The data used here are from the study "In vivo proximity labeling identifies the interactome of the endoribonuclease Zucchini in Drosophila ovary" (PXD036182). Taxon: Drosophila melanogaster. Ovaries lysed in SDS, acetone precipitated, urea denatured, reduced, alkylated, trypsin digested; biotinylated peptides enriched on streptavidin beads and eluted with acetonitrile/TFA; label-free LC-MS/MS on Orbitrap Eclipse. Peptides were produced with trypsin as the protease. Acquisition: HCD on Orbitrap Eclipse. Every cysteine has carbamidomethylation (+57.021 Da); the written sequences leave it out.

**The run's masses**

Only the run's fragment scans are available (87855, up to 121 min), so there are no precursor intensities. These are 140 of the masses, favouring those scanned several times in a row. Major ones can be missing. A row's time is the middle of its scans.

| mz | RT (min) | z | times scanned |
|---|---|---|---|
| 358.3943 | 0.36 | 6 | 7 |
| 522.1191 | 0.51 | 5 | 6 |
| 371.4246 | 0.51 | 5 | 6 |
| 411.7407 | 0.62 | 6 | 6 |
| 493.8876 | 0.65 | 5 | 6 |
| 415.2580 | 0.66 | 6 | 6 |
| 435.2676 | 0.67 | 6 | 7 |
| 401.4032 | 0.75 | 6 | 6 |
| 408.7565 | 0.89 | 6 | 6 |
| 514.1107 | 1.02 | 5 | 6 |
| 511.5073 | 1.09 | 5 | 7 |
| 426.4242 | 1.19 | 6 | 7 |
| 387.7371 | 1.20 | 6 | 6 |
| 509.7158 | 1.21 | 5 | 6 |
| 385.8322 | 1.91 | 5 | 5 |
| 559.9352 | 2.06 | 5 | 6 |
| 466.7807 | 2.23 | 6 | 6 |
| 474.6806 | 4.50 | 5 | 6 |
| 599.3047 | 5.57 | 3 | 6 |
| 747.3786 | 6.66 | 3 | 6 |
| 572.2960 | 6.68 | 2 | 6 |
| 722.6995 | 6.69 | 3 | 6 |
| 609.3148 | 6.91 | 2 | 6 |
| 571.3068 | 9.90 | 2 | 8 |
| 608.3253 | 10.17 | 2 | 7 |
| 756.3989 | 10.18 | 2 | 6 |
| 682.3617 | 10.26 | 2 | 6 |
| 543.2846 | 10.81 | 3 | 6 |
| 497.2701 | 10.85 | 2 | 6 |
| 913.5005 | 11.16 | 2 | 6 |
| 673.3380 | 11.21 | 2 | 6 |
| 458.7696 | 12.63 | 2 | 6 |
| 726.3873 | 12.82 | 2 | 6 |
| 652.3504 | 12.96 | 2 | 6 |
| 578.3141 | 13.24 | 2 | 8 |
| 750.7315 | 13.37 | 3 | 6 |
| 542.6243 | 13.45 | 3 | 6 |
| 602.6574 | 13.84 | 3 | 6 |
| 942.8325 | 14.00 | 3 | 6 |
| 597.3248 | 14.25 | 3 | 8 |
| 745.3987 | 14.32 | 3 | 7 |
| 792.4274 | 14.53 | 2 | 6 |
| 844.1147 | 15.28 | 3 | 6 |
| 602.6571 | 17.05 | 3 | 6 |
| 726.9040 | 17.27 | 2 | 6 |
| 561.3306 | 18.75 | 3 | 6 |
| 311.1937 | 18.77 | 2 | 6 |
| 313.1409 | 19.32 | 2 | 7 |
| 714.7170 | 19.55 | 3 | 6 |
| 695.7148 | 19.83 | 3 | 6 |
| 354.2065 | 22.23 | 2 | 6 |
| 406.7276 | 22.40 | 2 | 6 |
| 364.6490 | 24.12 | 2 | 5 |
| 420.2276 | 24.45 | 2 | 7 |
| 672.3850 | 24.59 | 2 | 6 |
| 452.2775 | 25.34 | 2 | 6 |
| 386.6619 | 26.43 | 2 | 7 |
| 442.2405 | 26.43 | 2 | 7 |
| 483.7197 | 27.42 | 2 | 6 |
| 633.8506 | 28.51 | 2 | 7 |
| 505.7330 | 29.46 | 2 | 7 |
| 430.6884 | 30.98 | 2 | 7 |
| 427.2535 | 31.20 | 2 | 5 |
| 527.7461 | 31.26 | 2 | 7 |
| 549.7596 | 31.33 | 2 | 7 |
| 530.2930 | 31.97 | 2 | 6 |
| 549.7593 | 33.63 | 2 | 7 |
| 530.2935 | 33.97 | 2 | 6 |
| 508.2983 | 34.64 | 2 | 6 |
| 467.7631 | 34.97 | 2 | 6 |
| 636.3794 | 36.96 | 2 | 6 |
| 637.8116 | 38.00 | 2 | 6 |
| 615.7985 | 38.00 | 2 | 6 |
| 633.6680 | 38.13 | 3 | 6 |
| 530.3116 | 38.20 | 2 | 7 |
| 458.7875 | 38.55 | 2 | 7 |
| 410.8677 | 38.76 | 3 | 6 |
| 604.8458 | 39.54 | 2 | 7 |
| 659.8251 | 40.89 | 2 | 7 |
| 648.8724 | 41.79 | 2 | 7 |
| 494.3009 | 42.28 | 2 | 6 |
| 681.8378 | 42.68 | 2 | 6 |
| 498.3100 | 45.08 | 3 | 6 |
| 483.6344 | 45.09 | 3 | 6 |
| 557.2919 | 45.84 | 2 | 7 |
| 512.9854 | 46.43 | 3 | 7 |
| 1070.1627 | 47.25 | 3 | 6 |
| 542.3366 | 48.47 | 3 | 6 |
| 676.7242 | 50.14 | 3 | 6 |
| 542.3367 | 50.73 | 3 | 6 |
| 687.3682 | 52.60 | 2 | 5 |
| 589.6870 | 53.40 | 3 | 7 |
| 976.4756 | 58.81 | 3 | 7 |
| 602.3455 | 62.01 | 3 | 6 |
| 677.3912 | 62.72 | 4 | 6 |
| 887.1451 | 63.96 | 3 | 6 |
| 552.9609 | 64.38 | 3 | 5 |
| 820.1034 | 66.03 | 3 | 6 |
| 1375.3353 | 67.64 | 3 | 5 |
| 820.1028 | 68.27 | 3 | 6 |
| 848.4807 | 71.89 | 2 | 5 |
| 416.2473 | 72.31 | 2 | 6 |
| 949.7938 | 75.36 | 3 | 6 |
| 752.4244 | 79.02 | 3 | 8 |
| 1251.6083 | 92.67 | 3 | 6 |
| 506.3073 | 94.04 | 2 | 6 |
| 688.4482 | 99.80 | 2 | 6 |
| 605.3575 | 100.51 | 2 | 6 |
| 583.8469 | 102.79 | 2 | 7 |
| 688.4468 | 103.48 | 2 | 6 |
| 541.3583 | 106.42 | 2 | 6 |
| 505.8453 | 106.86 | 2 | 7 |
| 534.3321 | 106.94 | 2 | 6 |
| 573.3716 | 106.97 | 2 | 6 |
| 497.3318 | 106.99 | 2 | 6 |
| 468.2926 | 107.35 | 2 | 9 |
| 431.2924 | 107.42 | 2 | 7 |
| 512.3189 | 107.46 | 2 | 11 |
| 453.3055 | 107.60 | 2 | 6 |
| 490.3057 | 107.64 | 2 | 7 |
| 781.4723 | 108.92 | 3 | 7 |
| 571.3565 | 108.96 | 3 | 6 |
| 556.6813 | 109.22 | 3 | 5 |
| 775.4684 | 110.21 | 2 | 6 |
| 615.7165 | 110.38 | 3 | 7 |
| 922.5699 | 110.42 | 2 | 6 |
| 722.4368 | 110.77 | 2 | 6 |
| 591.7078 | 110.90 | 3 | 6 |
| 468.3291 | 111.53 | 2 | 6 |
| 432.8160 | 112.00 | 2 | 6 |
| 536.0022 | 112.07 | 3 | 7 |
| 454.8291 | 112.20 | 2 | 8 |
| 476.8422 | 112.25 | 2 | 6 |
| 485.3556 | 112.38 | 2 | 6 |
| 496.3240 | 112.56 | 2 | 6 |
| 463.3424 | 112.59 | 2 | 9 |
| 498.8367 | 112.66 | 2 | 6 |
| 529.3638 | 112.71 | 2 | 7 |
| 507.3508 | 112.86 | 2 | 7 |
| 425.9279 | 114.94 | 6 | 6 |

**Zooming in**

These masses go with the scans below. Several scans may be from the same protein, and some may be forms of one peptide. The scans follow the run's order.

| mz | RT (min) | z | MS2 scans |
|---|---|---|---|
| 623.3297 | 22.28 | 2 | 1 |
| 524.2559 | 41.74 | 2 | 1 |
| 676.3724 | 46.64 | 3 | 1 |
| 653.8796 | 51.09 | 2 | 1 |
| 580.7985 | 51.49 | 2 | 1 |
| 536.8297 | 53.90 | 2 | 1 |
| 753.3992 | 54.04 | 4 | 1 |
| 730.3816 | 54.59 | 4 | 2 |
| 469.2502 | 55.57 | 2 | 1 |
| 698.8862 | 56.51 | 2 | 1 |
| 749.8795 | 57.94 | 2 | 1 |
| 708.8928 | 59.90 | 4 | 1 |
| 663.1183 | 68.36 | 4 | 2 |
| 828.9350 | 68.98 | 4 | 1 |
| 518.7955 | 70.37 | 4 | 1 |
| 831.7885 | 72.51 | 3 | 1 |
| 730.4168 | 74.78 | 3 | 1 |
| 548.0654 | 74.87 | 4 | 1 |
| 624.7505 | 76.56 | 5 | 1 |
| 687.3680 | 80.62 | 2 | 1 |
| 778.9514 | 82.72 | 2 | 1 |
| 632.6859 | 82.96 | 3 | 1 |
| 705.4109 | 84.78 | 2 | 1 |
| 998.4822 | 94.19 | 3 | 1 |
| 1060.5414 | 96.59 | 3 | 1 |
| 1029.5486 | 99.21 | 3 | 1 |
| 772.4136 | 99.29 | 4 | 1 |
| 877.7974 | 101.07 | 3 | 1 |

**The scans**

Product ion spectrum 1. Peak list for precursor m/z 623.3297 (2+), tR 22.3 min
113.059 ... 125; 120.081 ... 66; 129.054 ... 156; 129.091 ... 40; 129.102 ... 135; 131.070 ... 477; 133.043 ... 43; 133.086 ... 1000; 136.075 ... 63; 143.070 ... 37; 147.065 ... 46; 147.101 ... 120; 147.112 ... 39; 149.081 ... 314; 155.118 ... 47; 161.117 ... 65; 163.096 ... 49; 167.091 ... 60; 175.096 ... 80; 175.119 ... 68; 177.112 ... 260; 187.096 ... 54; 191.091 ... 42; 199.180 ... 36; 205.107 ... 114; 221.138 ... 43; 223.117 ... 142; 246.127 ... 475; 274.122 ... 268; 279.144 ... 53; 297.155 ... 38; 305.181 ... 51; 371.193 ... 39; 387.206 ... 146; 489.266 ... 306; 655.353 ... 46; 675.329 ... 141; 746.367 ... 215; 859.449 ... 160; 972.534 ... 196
First choice: CILLAGEPSTGK
Match confidence: 0.99
Source protein: RuvB-like helicase 2 (rept, Q9V3K3)
Annotated peaks:
y1+: 147.112
y3+: 305.181
y5+: 489.266
y7+: 675.329
y8+: 746.367
y9+: 859.449
y10+: 972.534
b2+: 274.122
b3+: 387.206
y1-H2O+: 129.102
a1+: 133.043
a2+: 246.127
int LAGE: 371.193

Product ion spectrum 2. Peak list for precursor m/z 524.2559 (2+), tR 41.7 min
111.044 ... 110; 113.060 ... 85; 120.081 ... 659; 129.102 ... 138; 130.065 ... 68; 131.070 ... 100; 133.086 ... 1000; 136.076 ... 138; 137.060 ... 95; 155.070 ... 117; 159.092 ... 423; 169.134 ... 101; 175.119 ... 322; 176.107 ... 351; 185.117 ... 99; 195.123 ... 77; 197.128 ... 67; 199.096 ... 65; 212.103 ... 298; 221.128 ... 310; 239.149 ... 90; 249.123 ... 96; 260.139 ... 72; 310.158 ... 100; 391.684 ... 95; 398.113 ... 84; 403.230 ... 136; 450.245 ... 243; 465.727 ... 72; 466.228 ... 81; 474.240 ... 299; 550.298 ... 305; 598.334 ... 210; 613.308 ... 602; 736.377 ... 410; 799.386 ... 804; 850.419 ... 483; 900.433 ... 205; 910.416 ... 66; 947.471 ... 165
First choice: FTWYFQR
Match confidence: 0.99
Source protein: Endoplasmic reticulum junction formation protein lunapark (Lnpk, Q7K2N0)
Annotated peaks:
y1+: 175.119
y3+: 450.245
y4+: 613.308
y5+: 799.386
y6+: 900.433
b2+: 249.123
y5-NH3++: 391.684
a2+: 221.128
Imm-F: 120.081
Imm-Y: 136.076
Imm-W: 159.092

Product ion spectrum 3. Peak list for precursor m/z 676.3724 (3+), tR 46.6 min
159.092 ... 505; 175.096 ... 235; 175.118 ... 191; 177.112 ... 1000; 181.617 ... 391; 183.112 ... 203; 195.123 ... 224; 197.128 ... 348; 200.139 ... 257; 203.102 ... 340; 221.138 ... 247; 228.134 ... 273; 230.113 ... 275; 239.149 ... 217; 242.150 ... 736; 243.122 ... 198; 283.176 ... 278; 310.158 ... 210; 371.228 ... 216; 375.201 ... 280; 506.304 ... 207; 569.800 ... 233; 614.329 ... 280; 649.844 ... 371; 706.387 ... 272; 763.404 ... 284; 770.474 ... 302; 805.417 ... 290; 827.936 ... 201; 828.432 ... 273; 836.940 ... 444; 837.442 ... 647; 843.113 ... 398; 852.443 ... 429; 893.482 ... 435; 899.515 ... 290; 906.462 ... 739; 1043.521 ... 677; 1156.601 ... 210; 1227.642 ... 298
First choice: AAVLFNIAALHTQSGASVTR
Match confidence: 0.99
Source protein: SD03094p (mop, Q960G3)
Annotated peaks:
y1+: 175.118
y8+: 805.417
y9+: 906.462
y10+: 1043.521
y11+: 1156.601
y12+: 1227.642
y12++: 614.329
y13++: 649.844
y14++: 706.387
y15++: 763.404
y16++: 836.940
y17++: 893.482
b3+: 242.150
y11-H2O++: 569.800
y16-H2O++: 827.936
y16-NH3++: 828.432
int NI-CO: 200.139
int NI: 228.134
int TQ: 230.113
int LFN: 375.201
y16++ iso1: 837.442

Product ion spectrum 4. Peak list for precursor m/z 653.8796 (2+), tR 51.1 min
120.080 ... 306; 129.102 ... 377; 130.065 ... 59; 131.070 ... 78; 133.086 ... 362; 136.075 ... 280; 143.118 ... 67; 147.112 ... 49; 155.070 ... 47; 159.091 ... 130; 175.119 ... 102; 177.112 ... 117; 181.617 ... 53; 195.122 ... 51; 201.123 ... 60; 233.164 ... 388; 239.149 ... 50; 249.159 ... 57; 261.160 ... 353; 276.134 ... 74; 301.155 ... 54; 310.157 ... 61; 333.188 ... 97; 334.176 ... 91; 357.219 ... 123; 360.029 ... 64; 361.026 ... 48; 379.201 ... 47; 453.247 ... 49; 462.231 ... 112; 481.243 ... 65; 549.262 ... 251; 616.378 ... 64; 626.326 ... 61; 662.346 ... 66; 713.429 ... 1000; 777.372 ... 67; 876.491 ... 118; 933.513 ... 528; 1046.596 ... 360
First choice: LFIGYPGISAIR
Match confidence: 0.99
Source protein: LD24646p (pch2, Q8SX76)
Annotated peaks:
y1+: 175.119
y6+: 616.378
y7+: 713.429
y7++: 357.219
y8+: 876.491
y9+: 933.513
y10+: 1046.596
b2+: 261.160
a2+: 233.164
int IS: 201.123
int IGY: 334.176
int FIGY: 481.243
Imm-F: 120.080
Imm-Y: 136.075

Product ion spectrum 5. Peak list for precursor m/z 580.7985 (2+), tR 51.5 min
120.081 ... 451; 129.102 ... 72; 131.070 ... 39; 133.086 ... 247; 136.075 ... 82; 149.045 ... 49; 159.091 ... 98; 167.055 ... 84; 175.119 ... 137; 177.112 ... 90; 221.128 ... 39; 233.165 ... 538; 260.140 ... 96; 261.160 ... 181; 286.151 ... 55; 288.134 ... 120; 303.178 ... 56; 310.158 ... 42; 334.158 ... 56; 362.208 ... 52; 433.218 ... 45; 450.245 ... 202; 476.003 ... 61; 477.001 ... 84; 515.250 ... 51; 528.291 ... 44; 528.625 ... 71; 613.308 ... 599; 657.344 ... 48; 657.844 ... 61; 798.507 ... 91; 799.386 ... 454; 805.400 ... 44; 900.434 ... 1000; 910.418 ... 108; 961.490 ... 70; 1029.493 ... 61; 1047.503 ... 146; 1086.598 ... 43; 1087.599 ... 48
Compared with scan 2, this peptide measures about 113.09 Da heavier. Shared peaks include that scan's y1+, y3+, y4+, y5+ and y6+. Moved by the same mass: that scan's b2+ to 362.208 (b3+ here).
First choice: LFTWYFQR
Match confidence: 0.99
Source protein: Endoplasmic reticulum junction formation protein lunapark (Lnpk, Q7K2N0)
Annotated peaks:
y1+: 175.119
y2+: 303.178
y3+: 450.245
y4+: 613.308
y5+: 799.386
y6+: 900.434
y7+: 1047.503
b2+: 261.160
b3+: 362.208
y2-NH3+: 286.151
y3-NH3+: 433.218
y7-H2O+: 1029.493
y7-H2O++: 515.250
a2+: 233.165
int TW-CO: 260.140
int TW: 288.134
Imm-F: 120.081
Imm-Y: 136.075
Imm-W: 159.091

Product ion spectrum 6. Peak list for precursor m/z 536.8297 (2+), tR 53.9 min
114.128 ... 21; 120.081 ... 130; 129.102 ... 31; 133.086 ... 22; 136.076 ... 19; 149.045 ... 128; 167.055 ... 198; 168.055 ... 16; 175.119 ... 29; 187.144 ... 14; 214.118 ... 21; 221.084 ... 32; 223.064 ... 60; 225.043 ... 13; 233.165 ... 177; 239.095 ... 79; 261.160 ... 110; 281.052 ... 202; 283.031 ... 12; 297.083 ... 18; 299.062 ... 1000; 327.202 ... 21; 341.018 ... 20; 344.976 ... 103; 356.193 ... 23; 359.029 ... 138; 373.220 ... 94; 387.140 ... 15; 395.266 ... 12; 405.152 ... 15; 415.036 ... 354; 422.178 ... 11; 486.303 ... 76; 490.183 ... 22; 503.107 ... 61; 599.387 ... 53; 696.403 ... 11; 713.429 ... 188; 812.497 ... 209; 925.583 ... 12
First choice: FLVNLLPTR
Match confidence: 0.99
Source protein: Phagocyte signaling-impaired protein (psidin, Q9VDQ7)
Annotated peaks:
y1+: 175.119
y3+: 373.220
y4+: 486.303
y5+: 599.387
y6+: 713.429
y7+: 812.497
y8+: 925.583
b2+: 261.160
y3-NH3+: 356.193
y6-NH3+: 696.403
a2+: 233.165
int LVN: 327.202
Imm-F: 120.081

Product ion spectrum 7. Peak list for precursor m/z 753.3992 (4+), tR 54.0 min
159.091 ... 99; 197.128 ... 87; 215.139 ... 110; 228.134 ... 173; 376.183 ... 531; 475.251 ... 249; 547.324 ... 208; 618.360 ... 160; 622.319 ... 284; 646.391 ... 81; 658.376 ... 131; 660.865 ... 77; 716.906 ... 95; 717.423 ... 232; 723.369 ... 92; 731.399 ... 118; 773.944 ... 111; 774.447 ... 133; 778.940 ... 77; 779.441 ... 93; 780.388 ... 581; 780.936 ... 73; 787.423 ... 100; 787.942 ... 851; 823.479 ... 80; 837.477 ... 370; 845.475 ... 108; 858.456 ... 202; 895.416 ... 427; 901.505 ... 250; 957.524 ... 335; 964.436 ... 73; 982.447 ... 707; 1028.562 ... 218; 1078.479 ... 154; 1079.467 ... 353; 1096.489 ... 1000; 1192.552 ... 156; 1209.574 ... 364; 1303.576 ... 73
First choice: IEKSTVEAVAKYIAAVQINSDGTFVGGDK
Match confidence: 0.99
Source protein: Uridine 5'-monophosphate synthase (r-l, Q01637)
Annotated peaks:
y4+: 376.183
y5+: 475.251
y6+: 622.319
y7+: 723.369
y8+: 780.388
y9+: 895.416
y10+: 982.447
y11+: 1096.489
y12+: 1209.574
b6+: 658.376
b7+: 787.423
b8+: 858.456
b9+: 957.524
b10+: 1028.562
b13++: 716.906
b15++: 787.942
b16++: 837.477
b17++: 901.505
y10-H2O+: 964.436
y11-H2O+: 1078.479
y11-NH3+: 1079.467
y12-NH3+: 1192.552
b15-H2O++: 778.940
a2+: 215.139
int VQ: 228.134
b15-H2O++ iso1: 779.441

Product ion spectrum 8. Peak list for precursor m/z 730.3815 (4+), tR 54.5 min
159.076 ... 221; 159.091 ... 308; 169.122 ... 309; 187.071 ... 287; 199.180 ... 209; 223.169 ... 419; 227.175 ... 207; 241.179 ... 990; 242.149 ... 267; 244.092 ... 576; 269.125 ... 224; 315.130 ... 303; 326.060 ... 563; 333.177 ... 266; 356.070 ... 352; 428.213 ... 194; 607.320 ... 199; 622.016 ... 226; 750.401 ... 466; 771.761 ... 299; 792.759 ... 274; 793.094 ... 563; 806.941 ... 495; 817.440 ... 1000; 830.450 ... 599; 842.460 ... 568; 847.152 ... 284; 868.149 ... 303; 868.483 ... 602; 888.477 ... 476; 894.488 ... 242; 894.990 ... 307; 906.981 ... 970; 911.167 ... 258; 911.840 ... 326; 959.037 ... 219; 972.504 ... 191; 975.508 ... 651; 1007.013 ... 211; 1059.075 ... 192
First choice: AGLGEGGAGKERGVFLLAEMSASGNLIDAK
Match confidence: 0.90
Source protein: Uridine 5'-monophosphate synthase (r-l, Q01637)
Annotated peaks:
y3+: 333.177
y8+: 817.440
y9+: 888.477
y10+: 975.508
y23+++: 793.094
b3+: 242.149
b5+: 428.213
b16++: 750.401
b17++: 806.941
b18++: 842.460
b19++: 906.981
b20++: 972.504
b21-H2O++: 1007.013
int SA: 159.076
int GE: 187.071
int LL-CO: 199.180
int LL: 227.175
int GEG: 244.092
int EGGA: 315.130

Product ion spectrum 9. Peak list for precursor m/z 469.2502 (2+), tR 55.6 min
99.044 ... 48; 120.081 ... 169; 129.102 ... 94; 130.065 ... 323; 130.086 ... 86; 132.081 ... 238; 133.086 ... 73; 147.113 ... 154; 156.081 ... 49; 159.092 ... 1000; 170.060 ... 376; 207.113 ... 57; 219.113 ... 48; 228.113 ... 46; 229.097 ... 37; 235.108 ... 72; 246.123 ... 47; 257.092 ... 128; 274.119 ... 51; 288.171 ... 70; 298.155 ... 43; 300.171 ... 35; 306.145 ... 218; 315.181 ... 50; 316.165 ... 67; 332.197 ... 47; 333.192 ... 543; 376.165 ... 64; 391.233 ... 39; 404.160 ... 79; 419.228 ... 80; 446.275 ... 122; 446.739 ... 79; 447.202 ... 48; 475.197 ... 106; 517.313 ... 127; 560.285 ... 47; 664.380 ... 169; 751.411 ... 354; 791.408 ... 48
First choice: no reliable match

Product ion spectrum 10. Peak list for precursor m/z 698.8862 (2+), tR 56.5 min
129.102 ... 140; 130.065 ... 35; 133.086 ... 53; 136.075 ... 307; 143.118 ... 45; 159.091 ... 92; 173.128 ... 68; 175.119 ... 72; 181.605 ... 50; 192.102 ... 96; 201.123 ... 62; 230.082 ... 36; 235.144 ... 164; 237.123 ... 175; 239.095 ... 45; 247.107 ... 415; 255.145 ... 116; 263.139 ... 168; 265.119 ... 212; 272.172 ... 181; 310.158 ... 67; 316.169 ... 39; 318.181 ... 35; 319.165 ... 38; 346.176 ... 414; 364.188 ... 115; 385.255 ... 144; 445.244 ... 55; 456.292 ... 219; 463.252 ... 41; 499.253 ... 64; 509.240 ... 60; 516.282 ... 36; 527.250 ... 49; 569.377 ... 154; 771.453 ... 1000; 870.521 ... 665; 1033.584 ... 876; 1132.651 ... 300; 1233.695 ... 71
First choice: YTVYVAMIALPR
Match confidence: 0.99
Source protein: 26S proteasome non-ATPase regulatory subunit 6 (Rpn7, Q9V3G7)
Annotated peaks:
y1+: 175.119
y2+: 272.172
y3+: 385.255
y4+: 456.292
y5+: 569.377
y7+: 771.453
y8+: 870.521
y9+: 1033.584
y10+: 1132.651
y11+: 1233.695
b2+: 265.119
b3+: 364.188
b4+: 527.250
y2-NH3+: 255.145
b2-H2O+: 247.107
b3-H2O+: 346.176
b4-H2O+: 509.240
a2+: 237.123
a4+: 499.253
int TV-CO: 173.128
int TV: 201.123
int VY-CO: 235.144
int VY: 263.139
int AMI: 316.169
int TVYV: 463.252
Imm-Y: 136.075

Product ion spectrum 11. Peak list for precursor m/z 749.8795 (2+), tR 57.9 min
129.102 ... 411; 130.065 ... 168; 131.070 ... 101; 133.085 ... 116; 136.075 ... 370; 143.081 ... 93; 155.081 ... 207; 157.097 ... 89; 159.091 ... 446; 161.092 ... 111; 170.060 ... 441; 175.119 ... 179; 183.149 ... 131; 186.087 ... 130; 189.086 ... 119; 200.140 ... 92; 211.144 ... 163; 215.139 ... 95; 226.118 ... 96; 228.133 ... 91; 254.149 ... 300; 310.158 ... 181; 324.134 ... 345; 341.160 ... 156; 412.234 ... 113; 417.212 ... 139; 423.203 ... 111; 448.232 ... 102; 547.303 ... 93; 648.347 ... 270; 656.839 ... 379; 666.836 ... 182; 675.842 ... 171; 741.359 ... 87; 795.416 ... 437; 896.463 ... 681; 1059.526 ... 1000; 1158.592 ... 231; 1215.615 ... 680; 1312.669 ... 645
First choice: WPGVYTFTVCLR
Match confidence: 0.99
Source protein: RE14391p (Sec63, Q9VS57)
Annotated peaks:
y1+: 175.119
y3+: 448.232
y4+: 547.303
y5+: 648.347
y6+: 795.416
y7+: 896.463
y8+: 1059.526
y9+: 1158.592
y10+: 1215.615
y11+: 1312.669
y11++: 656.839
b3+: 341.160
precursor-NH3++: 741.359
int GV-CO: 129.102
int PG: 155.081
int GV: 157.097
int PGV: 254.149
int PGVY: 417.212
Imm-Y: 136.075
Imm-W: 159.091

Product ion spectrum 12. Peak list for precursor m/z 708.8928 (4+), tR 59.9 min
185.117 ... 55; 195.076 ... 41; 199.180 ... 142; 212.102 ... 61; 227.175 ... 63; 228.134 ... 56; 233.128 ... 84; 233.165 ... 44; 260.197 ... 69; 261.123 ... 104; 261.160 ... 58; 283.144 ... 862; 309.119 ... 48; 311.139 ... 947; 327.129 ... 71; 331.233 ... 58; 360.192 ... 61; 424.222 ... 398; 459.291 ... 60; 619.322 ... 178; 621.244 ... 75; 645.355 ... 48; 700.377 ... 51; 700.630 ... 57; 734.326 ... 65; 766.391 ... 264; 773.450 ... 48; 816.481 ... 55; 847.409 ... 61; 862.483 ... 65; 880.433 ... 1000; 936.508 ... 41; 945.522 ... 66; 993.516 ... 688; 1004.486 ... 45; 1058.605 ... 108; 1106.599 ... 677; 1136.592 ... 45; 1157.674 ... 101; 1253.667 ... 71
First choice: NPNLELAQTKFLLTLAEYKQDAALK
Match confidence: 0.90
Source protein: 26S proteasome non-ATPase regulatory subunit 6 (Rpn7, Q9V3G7)
Annotated peaks:
y2+: 260.197
y3+: 331.233
y6+: 645.355
y7+: 773.450
y8+: 936.508
y10+: 1136.592
y15++: 862.483
b2+: 212.102
b2-NH3+: 195.076
b3-NH3+: 309.119
Probably co-isolated: YFLINFCQAIK (2+), giving b2+ 311.139, b3+ 424.222, y4+ 459.291, y5+ 619.322, y6+ 766.391, y7+ 880.433, y8+ 993.516, y9+ 1106.599, y10+ 1253.667

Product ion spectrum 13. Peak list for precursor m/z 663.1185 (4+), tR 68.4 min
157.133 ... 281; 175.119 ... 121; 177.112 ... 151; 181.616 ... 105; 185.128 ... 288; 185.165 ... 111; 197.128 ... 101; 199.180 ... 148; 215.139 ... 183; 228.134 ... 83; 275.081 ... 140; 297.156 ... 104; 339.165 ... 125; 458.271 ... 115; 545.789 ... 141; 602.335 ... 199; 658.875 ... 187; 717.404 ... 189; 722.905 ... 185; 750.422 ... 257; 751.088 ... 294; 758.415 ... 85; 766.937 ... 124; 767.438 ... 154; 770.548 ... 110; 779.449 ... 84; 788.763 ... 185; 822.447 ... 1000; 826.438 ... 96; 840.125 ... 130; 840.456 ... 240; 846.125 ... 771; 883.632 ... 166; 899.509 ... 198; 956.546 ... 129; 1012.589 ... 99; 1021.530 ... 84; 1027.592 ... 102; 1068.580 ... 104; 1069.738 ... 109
First choice: IATDTSLRYAIQLITTANLVCRR
Match confidence: 0.99
Source protein: RuvB-like helicase 2 (rept, Q9V3K3)
Annotated peaks:
y1+: 175.119
y9++: 545.789
y10++: 602.335
y11++: 658.875
y12++: 722.905
y13++: 779.449
y19+++: 750.422
y20+++: 788.763
y21+++: 822.447
y22+++: 846.125
b2+: 185.128
b9+: 1021.530
b8-H2O+: 840.456
a2+: 157.133
int IT-H2O: 197.128
int IT: 215.139
int NL: 228.134
int TSLR: 458.271

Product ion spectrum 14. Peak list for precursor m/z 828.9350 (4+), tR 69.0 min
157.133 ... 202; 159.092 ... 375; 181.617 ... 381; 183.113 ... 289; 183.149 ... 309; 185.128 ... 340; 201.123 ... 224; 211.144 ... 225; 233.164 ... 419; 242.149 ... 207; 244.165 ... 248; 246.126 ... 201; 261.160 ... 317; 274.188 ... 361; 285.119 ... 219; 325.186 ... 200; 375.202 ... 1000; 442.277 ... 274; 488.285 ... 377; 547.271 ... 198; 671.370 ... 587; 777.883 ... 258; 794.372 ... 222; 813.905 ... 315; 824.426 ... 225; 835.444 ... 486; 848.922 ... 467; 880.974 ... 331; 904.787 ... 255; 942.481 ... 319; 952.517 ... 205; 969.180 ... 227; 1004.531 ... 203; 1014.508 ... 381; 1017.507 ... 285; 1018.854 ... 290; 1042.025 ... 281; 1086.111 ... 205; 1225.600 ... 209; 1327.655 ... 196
First choice: LFNLIASKQTNLCLAADLTHADEILDVADK
Match confidence: 0.90
Source protein: Uridine 5'-monophosphate synthase (r-l, Q01637)
Annotated peaks:
y5+: 547.271
y9+: 1017.507
y11+: 1225.600
y14++: 777.883
y16++: 848.922
y19++: 1042.025
y25+++: 904.787
y26+++: 942.481
b2+: 261.160
b3+: 375.202
b4+: 488.285
a2+: 233.164
precursor-H2O++++: 824.426
int IA-CO: 157.133
int IA: 185.128

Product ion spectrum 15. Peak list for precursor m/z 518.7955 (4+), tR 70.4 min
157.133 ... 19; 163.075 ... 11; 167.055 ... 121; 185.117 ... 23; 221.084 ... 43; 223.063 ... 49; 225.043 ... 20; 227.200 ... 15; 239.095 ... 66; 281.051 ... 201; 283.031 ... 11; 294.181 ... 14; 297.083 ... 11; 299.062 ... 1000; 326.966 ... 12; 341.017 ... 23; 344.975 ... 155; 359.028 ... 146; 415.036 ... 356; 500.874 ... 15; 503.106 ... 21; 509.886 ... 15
First choice: ALALKLFEINAFKFGDFK
Match confidence: 0.60
Lower-ranked matches: anything else 0.40
Source protein: Uridine 5'-monophosphate synthase (r-l, Q01637), if the peptide is right
Annotated peaks:
y2+: 294.181
a2+: 157.133

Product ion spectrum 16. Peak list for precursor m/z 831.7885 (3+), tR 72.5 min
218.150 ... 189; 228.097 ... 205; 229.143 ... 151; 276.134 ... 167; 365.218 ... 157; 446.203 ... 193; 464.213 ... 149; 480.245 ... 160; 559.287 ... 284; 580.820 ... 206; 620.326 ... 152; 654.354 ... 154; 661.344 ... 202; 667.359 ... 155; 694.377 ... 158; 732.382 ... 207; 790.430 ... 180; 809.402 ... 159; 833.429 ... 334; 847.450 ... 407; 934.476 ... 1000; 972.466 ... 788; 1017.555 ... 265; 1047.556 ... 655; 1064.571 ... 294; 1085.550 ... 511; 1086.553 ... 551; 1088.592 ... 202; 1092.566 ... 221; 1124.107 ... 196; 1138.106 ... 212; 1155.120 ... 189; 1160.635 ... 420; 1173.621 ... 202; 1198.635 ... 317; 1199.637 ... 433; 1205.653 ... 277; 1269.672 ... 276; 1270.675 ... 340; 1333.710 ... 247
First choice: IATDTSLRYAIQLITTANLVCR
Match confidence: 0.90
Source protein: RuvB-like helicase 2 (rept, Q9V3K3)
Annotated peaks:
y5+: 661.344
y6+: 732.382
y7+: 833.429
y8+: 934.476
y9+: 1047.556
y10+: 1160.635
y20++: 1155.120
b10+: 1092.566
b11+: 1205.653
b12+: 1333.710
b12++: 667.359
a10+: 1064.571

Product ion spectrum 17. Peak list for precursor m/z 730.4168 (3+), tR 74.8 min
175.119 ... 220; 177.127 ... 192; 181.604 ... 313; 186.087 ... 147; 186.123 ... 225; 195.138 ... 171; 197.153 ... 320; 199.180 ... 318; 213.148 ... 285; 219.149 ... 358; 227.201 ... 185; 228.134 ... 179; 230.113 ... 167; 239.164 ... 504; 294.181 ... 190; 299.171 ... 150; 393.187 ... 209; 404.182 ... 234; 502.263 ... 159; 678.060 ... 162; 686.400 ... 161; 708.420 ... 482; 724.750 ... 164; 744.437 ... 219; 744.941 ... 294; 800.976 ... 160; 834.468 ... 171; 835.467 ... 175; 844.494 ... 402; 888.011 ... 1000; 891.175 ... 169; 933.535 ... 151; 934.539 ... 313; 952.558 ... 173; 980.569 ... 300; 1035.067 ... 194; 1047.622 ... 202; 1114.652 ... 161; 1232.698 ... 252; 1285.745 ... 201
First choice: TGAGKSSLTLALFRIIEAAGGR
Match confidence: 0.90
Source protein: ABC-type glutathione-S-conjugate transporter (MRP, Q8T9C5)
Annotated peaks:
y1+: 175.119
y14++: 744.437
y15++: 800.976
y16++: 844.494
y17++: 888.011
y19++: 980.569
b3+: 230.113
b6+: 502.263
int GAG: 186.087
y14++ iso1: 744.941

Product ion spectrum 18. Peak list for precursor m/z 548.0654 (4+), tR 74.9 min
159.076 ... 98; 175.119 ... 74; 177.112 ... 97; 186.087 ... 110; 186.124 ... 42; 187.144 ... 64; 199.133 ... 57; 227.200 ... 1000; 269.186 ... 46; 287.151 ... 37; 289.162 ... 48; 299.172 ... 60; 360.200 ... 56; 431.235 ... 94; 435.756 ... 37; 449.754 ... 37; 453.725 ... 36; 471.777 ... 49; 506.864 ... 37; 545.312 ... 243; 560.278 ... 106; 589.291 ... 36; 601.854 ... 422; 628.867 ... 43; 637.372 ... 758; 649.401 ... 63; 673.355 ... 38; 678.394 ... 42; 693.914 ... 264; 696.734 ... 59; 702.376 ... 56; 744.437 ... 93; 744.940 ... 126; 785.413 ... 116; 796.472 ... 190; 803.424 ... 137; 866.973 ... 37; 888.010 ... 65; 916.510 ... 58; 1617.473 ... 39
The same neutral mass as scan 17, in a different charge state and at about the same time. Shared peaks include that scan's y1+, y14++ and y17++.
First choice: TGAGKSSLTLALFRIIEAAGGR
Match confidence: 0.99
Source protein: ABC-type glutathione-S-conjugate transporter (MRP, Q8T9C5)
Annotated peaks:
y1+: 175.119
y3+: 289.162
y4+: 360.200
y5+: 431.235
y6+: 560.278
y7+: 673.355
y9++: 471.777
y10++: 545.312
y11++: 601.854
y12++: 637.372
y13++: 693.914
y14++: 744.437
y17++: 888.010
y21+++: 696.734
b2+: 159.076
b7+: 589.291
b8+: 702.376
b9+: 803.424
b10+: 916.510
b9-H2O+: 785.413
b10-H2O++: 449.754
int GAG: 186.087
int GK: 186.124
y14++ iso1: 744.940

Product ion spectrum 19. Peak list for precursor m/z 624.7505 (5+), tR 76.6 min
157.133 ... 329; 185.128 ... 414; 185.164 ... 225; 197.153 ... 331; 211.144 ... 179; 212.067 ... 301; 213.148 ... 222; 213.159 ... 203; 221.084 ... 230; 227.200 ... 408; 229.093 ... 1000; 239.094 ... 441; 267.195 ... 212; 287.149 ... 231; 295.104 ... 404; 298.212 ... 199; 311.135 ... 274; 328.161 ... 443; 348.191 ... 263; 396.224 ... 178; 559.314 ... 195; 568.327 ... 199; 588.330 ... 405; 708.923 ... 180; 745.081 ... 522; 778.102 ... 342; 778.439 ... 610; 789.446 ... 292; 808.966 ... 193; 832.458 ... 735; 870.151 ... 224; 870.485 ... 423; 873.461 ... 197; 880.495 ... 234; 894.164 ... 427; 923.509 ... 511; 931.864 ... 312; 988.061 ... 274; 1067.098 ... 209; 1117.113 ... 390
First choice: NNVLALYVTSAKSAAAELKIFREAAEAIR
Match confidence: 0.90
Source protein: SD08104p (CG9302, Q960C0)
Annotated peaks:
y5+: 559.314
y10++: 588.330
y12++: 708.923
y14++: 808.966
y17++: 923.509
y21++: 1117.113
y21+++: 745.081
y22+++: 778.102
y23+++: 832.458
y24+++: 870.151
b2+: 229.093
b3+: 328.161
b2-NH3+: 212.067
b3-NH3+: 311.135
int LA-CO: 157.133
int LA: 185.128
int VL-CO: 185.164
int VL: 213.159
int LAL: 298.212
int ALY: 348.191
y22+++ iso1: 778.439
y24+++ iso1: 870.485

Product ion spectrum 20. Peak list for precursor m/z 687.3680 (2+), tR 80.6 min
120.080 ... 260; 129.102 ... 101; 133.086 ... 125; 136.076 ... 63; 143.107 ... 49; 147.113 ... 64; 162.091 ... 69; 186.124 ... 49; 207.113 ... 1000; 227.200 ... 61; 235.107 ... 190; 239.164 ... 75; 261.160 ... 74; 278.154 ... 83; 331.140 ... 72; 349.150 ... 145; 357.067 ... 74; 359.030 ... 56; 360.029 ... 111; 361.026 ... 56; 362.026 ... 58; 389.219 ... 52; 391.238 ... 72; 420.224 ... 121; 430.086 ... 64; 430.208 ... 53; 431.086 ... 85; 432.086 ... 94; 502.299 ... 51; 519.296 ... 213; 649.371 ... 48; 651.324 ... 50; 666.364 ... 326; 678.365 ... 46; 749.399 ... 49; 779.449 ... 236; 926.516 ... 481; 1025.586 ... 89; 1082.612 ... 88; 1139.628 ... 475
First choice: SFGGVFLFGALMK
Match confidence: 0.99
Source protein: ABC-type glutathione-S-conjugate transporter (MRP, Q8T9C5)
Annotated peaks:
y1+: 147.113
y2+: 278.154
y3+: 391.238
y5+: 519.296
y6+: 666.364
y7+: 779.449
y8+: 926.516
y9+: 1025.586
y10+: 1082.612
y11+: 1139.628
b2+: 235.107
b4+: 349.150
y1-H2O+: 129.102
b4-H2O+: 331.140
b5-H2O+: 430.208
a2+: 207.113
precursor-H2O++: 678.365
int FL: 261.160
int LFGA: 389.219
Imm-F: 120.080

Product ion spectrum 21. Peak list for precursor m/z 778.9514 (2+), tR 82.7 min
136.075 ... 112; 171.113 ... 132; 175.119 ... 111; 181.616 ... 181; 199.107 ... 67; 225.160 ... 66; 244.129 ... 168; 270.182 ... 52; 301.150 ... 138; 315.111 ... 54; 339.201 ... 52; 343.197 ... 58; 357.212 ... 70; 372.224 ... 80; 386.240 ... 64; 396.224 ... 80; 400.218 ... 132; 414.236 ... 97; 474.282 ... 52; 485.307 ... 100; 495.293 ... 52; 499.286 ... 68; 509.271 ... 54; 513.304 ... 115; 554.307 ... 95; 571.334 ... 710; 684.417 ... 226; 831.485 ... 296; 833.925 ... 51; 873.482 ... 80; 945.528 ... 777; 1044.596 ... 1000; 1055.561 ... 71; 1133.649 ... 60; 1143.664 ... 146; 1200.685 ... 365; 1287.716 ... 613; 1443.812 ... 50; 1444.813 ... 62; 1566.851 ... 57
First choice: IGVSGVVNFLPWLR
Match confidence: 0.99
Source protein: Cytochrome P450 306a1 (phtm, Q9VWR5)
Annotated peaks:
y1+: 175.119
y3+: 474.282
y4+: 571.334
y5+: 684.417
y6+: 831.485
y7+: 945.528
y8+: 1044.596
y9+: 1143.664
y10+: 1200.685
y11+: 1287.716
y13+: 1443.812
b2+: 171.113
b3+: 270.182
b4+: 357.212
b5+: 414.236
b6+: 513.304
b9+: 873.482
y4-NH3+: 554.307
b4-H2O+: 339.201
b5-H2O+: 396.224
b6-H2O+: 495.293
a5+: 386.240
a6+: 485.307
int GVS: 244.129
int GVSG: 301.150
int VSGV: 343.197
y13+ iso1: 1444.813

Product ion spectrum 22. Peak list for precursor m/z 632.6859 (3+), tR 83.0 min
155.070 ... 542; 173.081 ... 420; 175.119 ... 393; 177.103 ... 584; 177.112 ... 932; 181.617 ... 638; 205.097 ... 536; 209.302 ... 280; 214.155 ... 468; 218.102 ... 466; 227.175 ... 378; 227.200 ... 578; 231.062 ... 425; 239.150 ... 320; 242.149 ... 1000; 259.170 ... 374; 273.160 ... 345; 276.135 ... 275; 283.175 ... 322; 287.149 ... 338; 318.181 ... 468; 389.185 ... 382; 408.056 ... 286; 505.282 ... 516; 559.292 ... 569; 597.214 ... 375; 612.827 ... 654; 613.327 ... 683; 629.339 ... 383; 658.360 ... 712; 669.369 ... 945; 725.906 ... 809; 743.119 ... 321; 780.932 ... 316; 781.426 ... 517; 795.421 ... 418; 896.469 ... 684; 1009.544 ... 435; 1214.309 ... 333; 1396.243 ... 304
First choice: GFLQLLSQLTHVGNVNR
Match confidence: 0.99
Source protein: Probable glucosamine 6-phosphate N-acetyltransferase (Gnpnat, Q9VAI0)
Annotated peaks:
y1+: 175.119
y5+: 559.292
y6+: 658.360
y7+: 795.421
y8+: 896.469
y9+: 1009.544
y9++: 505.282
y11++: 612.827
y12++: 669.369
y13++: 725.906
b2+: 205.097
b3+: 318.181
y14-H2O++: 780.932
y14-NH3++: 781.426
a2+: 177.103
int LQ-CO: 214.155
int LL: 227.175
int LQ: 242.149
y11++ iso1: 613.327

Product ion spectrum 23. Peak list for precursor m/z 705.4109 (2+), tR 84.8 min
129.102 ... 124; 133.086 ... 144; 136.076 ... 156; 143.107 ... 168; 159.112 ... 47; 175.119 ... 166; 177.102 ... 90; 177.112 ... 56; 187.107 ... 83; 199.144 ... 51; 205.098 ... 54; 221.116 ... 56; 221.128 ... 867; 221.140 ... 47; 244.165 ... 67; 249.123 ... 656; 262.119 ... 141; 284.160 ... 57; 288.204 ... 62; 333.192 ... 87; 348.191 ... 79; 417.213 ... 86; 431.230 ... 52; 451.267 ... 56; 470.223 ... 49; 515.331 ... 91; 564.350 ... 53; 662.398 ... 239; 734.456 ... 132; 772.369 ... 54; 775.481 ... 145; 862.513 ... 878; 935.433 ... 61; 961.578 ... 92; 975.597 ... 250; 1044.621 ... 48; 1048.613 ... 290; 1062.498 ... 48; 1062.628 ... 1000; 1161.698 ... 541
First choice: TFVSLSLFNILR
Match confidence: 0.99
Source protein: ABC-type glutathione-S-conjugate transporter (MRP, Q8T9C5)
Annotated peaks:
y1+: 175.119
y2+: 288.204
y4+: 515.331
y5+: 662.398
y6+: 775.481
y7+: 862.513
y8+: 975.597
y9+: 1062.628
y10+: 1161.698
b2+: 249.123
b3+: 348.191
y9-H2O+: 1044.621
b4-H2O+: 417.213
a2+: 221.128
int VS-CO: 159.112
int VS: 187.107
Probably co-isolated: GFGVSVQGIIIYR (2+), giving b2+ 205.098, b3+ 262.119, y3+ 451.267, y4+ 564.350, y6+ 734.456, y8+ 961.578, y9+ 1048.613

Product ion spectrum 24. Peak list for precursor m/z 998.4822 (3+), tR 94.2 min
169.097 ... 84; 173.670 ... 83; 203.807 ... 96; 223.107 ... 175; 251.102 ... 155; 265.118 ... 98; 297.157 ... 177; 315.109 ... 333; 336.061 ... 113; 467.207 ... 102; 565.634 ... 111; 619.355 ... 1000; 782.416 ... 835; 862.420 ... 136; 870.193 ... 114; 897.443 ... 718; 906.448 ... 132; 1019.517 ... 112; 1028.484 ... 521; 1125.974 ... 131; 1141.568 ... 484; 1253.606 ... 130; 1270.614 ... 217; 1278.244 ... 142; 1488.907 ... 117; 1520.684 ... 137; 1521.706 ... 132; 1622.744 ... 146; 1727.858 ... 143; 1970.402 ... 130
First choice: AAATFFLDTVSTFTSYELMDYPTFVR
Match confidence: 0.90
Source protein: 26S proteasome non-ATPase regulatory subunit 6 (Rpn7, Q9V3G7)
Annotated peaks:
y5+: 619.355
y6+: 782.416
y7+: 897.443
y8+: 1028.484
y9+: 1141.568
y10+: 1270.614
b4-H2O+: 297.157
b10-H2O+: 1019.517
int SY-CO: 223.107
int SY: 251.102

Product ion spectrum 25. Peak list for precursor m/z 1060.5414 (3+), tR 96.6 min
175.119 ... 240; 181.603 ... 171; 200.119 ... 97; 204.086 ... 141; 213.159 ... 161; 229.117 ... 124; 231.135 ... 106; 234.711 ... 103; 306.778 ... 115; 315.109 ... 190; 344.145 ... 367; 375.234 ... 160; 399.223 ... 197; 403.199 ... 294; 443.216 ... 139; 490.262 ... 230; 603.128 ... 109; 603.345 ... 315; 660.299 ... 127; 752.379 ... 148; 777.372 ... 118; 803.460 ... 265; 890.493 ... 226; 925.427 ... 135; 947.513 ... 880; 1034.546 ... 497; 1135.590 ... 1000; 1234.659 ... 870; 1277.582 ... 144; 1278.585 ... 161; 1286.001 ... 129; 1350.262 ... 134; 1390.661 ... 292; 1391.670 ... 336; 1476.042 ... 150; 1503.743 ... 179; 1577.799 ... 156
First choice: LVEGIFNAGDTCLIVEDVVTSGSSILDTVR
Match confidence: 0.99
Source protein: Uridine 5'-monophosphate synthase (r-l, Q01637)
Annotated peaks:
y1+: 175.119
y3+: 375.234
y4+: 490.262
y5+: 603.345
y7+: 803.460
y8+: 890.493
y9+: 947.513
y10+: 1034.546
y11+: 1135.590
y12+: 1234.659
y15+: 1577.799
b2+: 213.159
b4+: 399.223
b12+: 1277.582
b13+: 1390.661
b14+: 1503.743
int VE: 229.117
int VED: 344.145
int VEDV: 443.216
b12+ iso1: 1278.585
b13+ iso1: 1391.670

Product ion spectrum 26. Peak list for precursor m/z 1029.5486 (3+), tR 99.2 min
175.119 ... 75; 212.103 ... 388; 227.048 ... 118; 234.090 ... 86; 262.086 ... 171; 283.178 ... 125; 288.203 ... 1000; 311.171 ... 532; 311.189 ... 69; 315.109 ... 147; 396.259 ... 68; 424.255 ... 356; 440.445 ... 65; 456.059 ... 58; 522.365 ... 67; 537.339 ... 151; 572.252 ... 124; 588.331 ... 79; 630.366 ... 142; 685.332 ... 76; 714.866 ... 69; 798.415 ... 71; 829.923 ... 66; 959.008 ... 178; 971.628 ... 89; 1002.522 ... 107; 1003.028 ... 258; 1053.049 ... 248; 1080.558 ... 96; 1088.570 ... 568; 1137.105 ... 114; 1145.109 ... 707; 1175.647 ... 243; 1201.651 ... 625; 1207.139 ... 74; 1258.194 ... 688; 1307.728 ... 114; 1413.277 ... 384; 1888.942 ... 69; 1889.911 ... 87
First choice: TCPNVLILATSNLAQSIDLAFVDRADIR
Match confidence: 0.90
Source protein: LD24646p (pch2, Q8SX76)
Annotated peaks:
y1+: 175.119
y2+: 288.203
y5+: 630.366
y10+: 1175.647
y10++: 588.331
y17++: 959.008
y18++: 1002.522
y19++: 1053.049
y20++: 1088.570
y21++: 1145.109
y22++: 1201.651
y23++: 1258.194
y24++: 1307.728
y26++: 1413.277
b2+: 262.086
b5+: 572.252
b6+: 685.332
b7+: 798.415
a2+: 234.090
int PN: 212.103
int PNV: 311.171
int PNVL: 424.255
int PNVLI: 537.339

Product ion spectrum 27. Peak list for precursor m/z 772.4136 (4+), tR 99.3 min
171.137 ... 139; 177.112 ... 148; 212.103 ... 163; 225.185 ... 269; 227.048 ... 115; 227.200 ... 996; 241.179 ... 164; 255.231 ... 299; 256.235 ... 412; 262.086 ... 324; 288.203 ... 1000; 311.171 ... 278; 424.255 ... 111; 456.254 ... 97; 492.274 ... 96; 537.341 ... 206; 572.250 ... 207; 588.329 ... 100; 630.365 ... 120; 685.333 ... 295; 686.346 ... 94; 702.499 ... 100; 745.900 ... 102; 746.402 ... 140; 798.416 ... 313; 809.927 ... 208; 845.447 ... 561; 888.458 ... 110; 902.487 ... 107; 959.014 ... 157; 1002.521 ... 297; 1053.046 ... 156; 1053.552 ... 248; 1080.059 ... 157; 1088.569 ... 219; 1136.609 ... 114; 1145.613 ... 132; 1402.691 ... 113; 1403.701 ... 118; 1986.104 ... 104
Same neutral mass as scan 26, at another charge and at about the same time. Recurring here: that scan's b7+, y2+, y5+, y10++, y17++, y18++, y19++ and y20++.
First choice: TCPNVLILATSNLAQSIDLAFVDRADIR
Match confidence: 0.99
Source protein: LD24646p (pch2, Q8SX76)
Annotated peaks:
y2+: 288.203
y5+: 630.365
y10++: 588.329
y13++: 745.900
y14++: 809.927
y15++: 845.447
y17++: 959.014
y18++: 1002.521
y19++: 1053.046
y20++: 1088.569
b2+: 262.086
b5+: 572.250
b6+: 685.333
b7+: 798.416
y4-H2O+: 456.254
y20-NH3++: 1080.059
y21-NH3++: 1136.609
int PN: 212.103
int PNV: 311.171
int PNVL: 424.255
int PNVLI: 537.341
y13++ iso1: 746.402
y19++ iso1: 1053.552

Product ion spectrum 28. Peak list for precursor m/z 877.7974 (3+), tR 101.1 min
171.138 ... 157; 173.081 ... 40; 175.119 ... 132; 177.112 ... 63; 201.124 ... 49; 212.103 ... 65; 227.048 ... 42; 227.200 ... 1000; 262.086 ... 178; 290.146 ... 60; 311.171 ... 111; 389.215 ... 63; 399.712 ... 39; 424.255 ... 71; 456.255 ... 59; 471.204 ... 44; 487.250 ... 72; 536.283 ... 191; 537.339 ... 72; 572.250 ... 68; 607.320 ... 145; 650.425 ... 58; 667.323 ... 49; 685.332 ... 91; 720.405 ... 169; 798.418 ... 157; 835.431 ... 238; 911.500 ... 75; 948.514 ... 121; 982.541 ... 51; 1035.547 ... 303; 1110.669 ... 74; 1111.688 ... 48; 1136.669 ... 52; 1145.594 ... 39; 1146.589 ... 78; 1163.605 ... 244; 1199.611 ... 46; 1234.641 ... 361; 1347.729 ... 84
Compared with scan 26, the neutral mass is about 455.25 Da lighter. The peaks in common include that scan's b2+, b5+, b6+, b7+ and y1+. Moved by the same mass: that scan's y10+ to 720.405 (y6+ here).
First choice: TCPNVLILATSNLAQSIDLAFVDR
Match confidence: 0.99
Source protein: LD24646p (pch2, Q8SX76)
Annotated peaks:
y1+: 175.119
y2+: 290.146
y3+: 389.215
y4+: 536.283
y5+: 607.320
y6+: 720.405
y7+: 835.431
y8+: 948.514
y9+: 1035.547
y10+: 1163.605
y11+: 1234.641
y12+: 1347.729
b2+: 262.086
b5+: 572.250
b6+: 685.332
b7+: 798.418
b8+: 911.500
b9+: 982.541
y10-H2O+: 1145.594
y10-NH3+: 1146.589
b6-H2O+: 667.323
int SI: 201.124
int PN: 212.103
int PNV: 311.171
int PNVL: 424.255
int CPNV: 471.204
int PNVLI: 537.339
int PNVLIL: 650.425

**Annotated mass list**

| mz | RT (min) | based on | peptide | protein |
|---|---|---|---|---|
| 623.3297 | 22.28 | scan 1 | CILLAGEPSTGK | rept |
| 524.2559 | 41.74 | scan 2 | FTWYFQR | Lnpk |
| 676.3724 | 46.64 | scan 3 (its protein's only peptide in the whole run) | AAVLFNIAALHTQSGASVTR | mop (rests on one peptide) |
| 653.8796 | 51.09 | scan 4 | LFIGYPGISAIR | pch2 |
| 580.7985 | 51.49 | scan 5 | LFTWYFQR | Lnpk |
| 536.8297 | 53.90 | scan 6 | FLVNLLPTR | psidin |
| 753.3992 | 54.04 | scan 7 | IEKSTVEAVAKYIAAVQINSDGTFVGGDK | r-l |
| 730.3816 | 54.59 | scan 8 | AGLGEGGAGKERGVFLLAEMSASGNLIDAK | r-l |
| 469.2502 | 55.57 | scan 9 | unknown | - |
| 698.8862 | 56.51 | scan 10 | YTVYVAMIALPR | Rpn7 |
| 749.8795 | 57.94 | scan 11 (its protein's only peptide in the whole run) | WPGVYTFTVCLR | Sec63 (rests on one peptide) |
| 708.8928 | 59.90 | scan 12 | NPNLELAQTKFLLTLAEYKQDAALK | Rpn7 |
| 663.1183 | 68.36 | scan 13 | IATDTSLRYAIQLITTANLVCRR | rept |
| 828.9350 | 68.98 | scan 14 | LFNLIASKQTNLCLAADLTHADEILDVADK | r-l |
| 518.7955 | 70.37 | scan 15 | ALALKLFEINAFKFGDFK (uncertain) | r-l, if the peptide is right |
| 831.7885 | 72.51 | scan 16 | IATDTSLRYAIQLITTANLVCR | rept |
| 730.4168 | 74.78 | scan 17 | TGAGKSSLTLALFRIIEAAGGR | MRP |
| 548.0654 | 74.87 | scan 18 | TGAGKSSLTLALFRIIEAAGGR | MRP |
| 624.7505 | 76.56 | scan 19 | NNVLALYVTSAKSAAAELKIFREAAEAIR | SD08104p (Q960C0) |
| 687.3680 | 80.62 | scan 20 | SFGGVFLFGALMK | MRP |
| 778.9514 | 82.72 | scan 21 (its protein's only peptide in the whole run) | IGVSGVVNFLPWLR | phtm (rests on one peptide) |
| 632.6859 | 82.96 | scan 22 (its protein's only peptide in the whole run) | GFLQLLSQLTHVGNVNR | Gnpnat (rests on one peptide) |
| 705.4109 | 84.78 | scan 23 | TFVSLSLFNILR | MRP |
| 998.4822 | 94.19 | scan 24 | AAATFFLDTVSTFTSYELMDYPTFVR | Rpn7 |
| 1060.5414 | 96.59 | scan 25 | LVEGIFNAGDTCLIVEDVVTSGSSILDTVR | r-l |
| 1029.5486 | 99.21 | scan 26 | TCPNVLILATSNLAQSIDLAFVDRADIR | pch2 |
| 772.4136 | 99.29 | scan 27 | TCPNVLILATSNLAQSIDLAFVDRADIR | pch2 |
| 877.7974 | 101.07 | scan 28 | TCPNVLILATSNLAQSIDLAFVDR | pch2 |

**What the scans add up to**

- Scans 1, 13 and 16: 3 peptides of RuvB-like helicase 2 (rept, Q9V3K3). These scans cover residues 68-79 and 389-411 of its 481 residues.
- Scans 2 and 5: 2 peptides of Endoplasmic reticulum junction formation protein lunapark (Lnpk, Q7K2N0). These scans cover residues 93-100 of its 387 residues.
- Scans 4, 26, 27 and 28: 3 peptides of LD24646p (pch2, Q8SX76). These scans cover residues 282-321 of its 421 residues.
- Scans 7, 8, 14 and 25: 4 peptides of Uridine 5'-monophosphate synthase (r-l, Q01637). These scans cover residues 109-138, 190-218, 249-278 and 362-391 of its 493 residues. Scan 15 may belong here too.
- Scans 10, 12 and 24: 3 peptides of 26S proteasome non-ATPase regulatory subunit 6 (Rpn7, Q9V3G7). These scans cover residues 14-38 and 196-233 of its 389 residues.
- Scans 17, 18, 20 and 23: 3 peptides of ABC-type glutathione-S-conjugate transporter (MRP, Q8T9C5). These scans cover residues 328-340, 591-602 and 1345-1366 of its 1548 residues.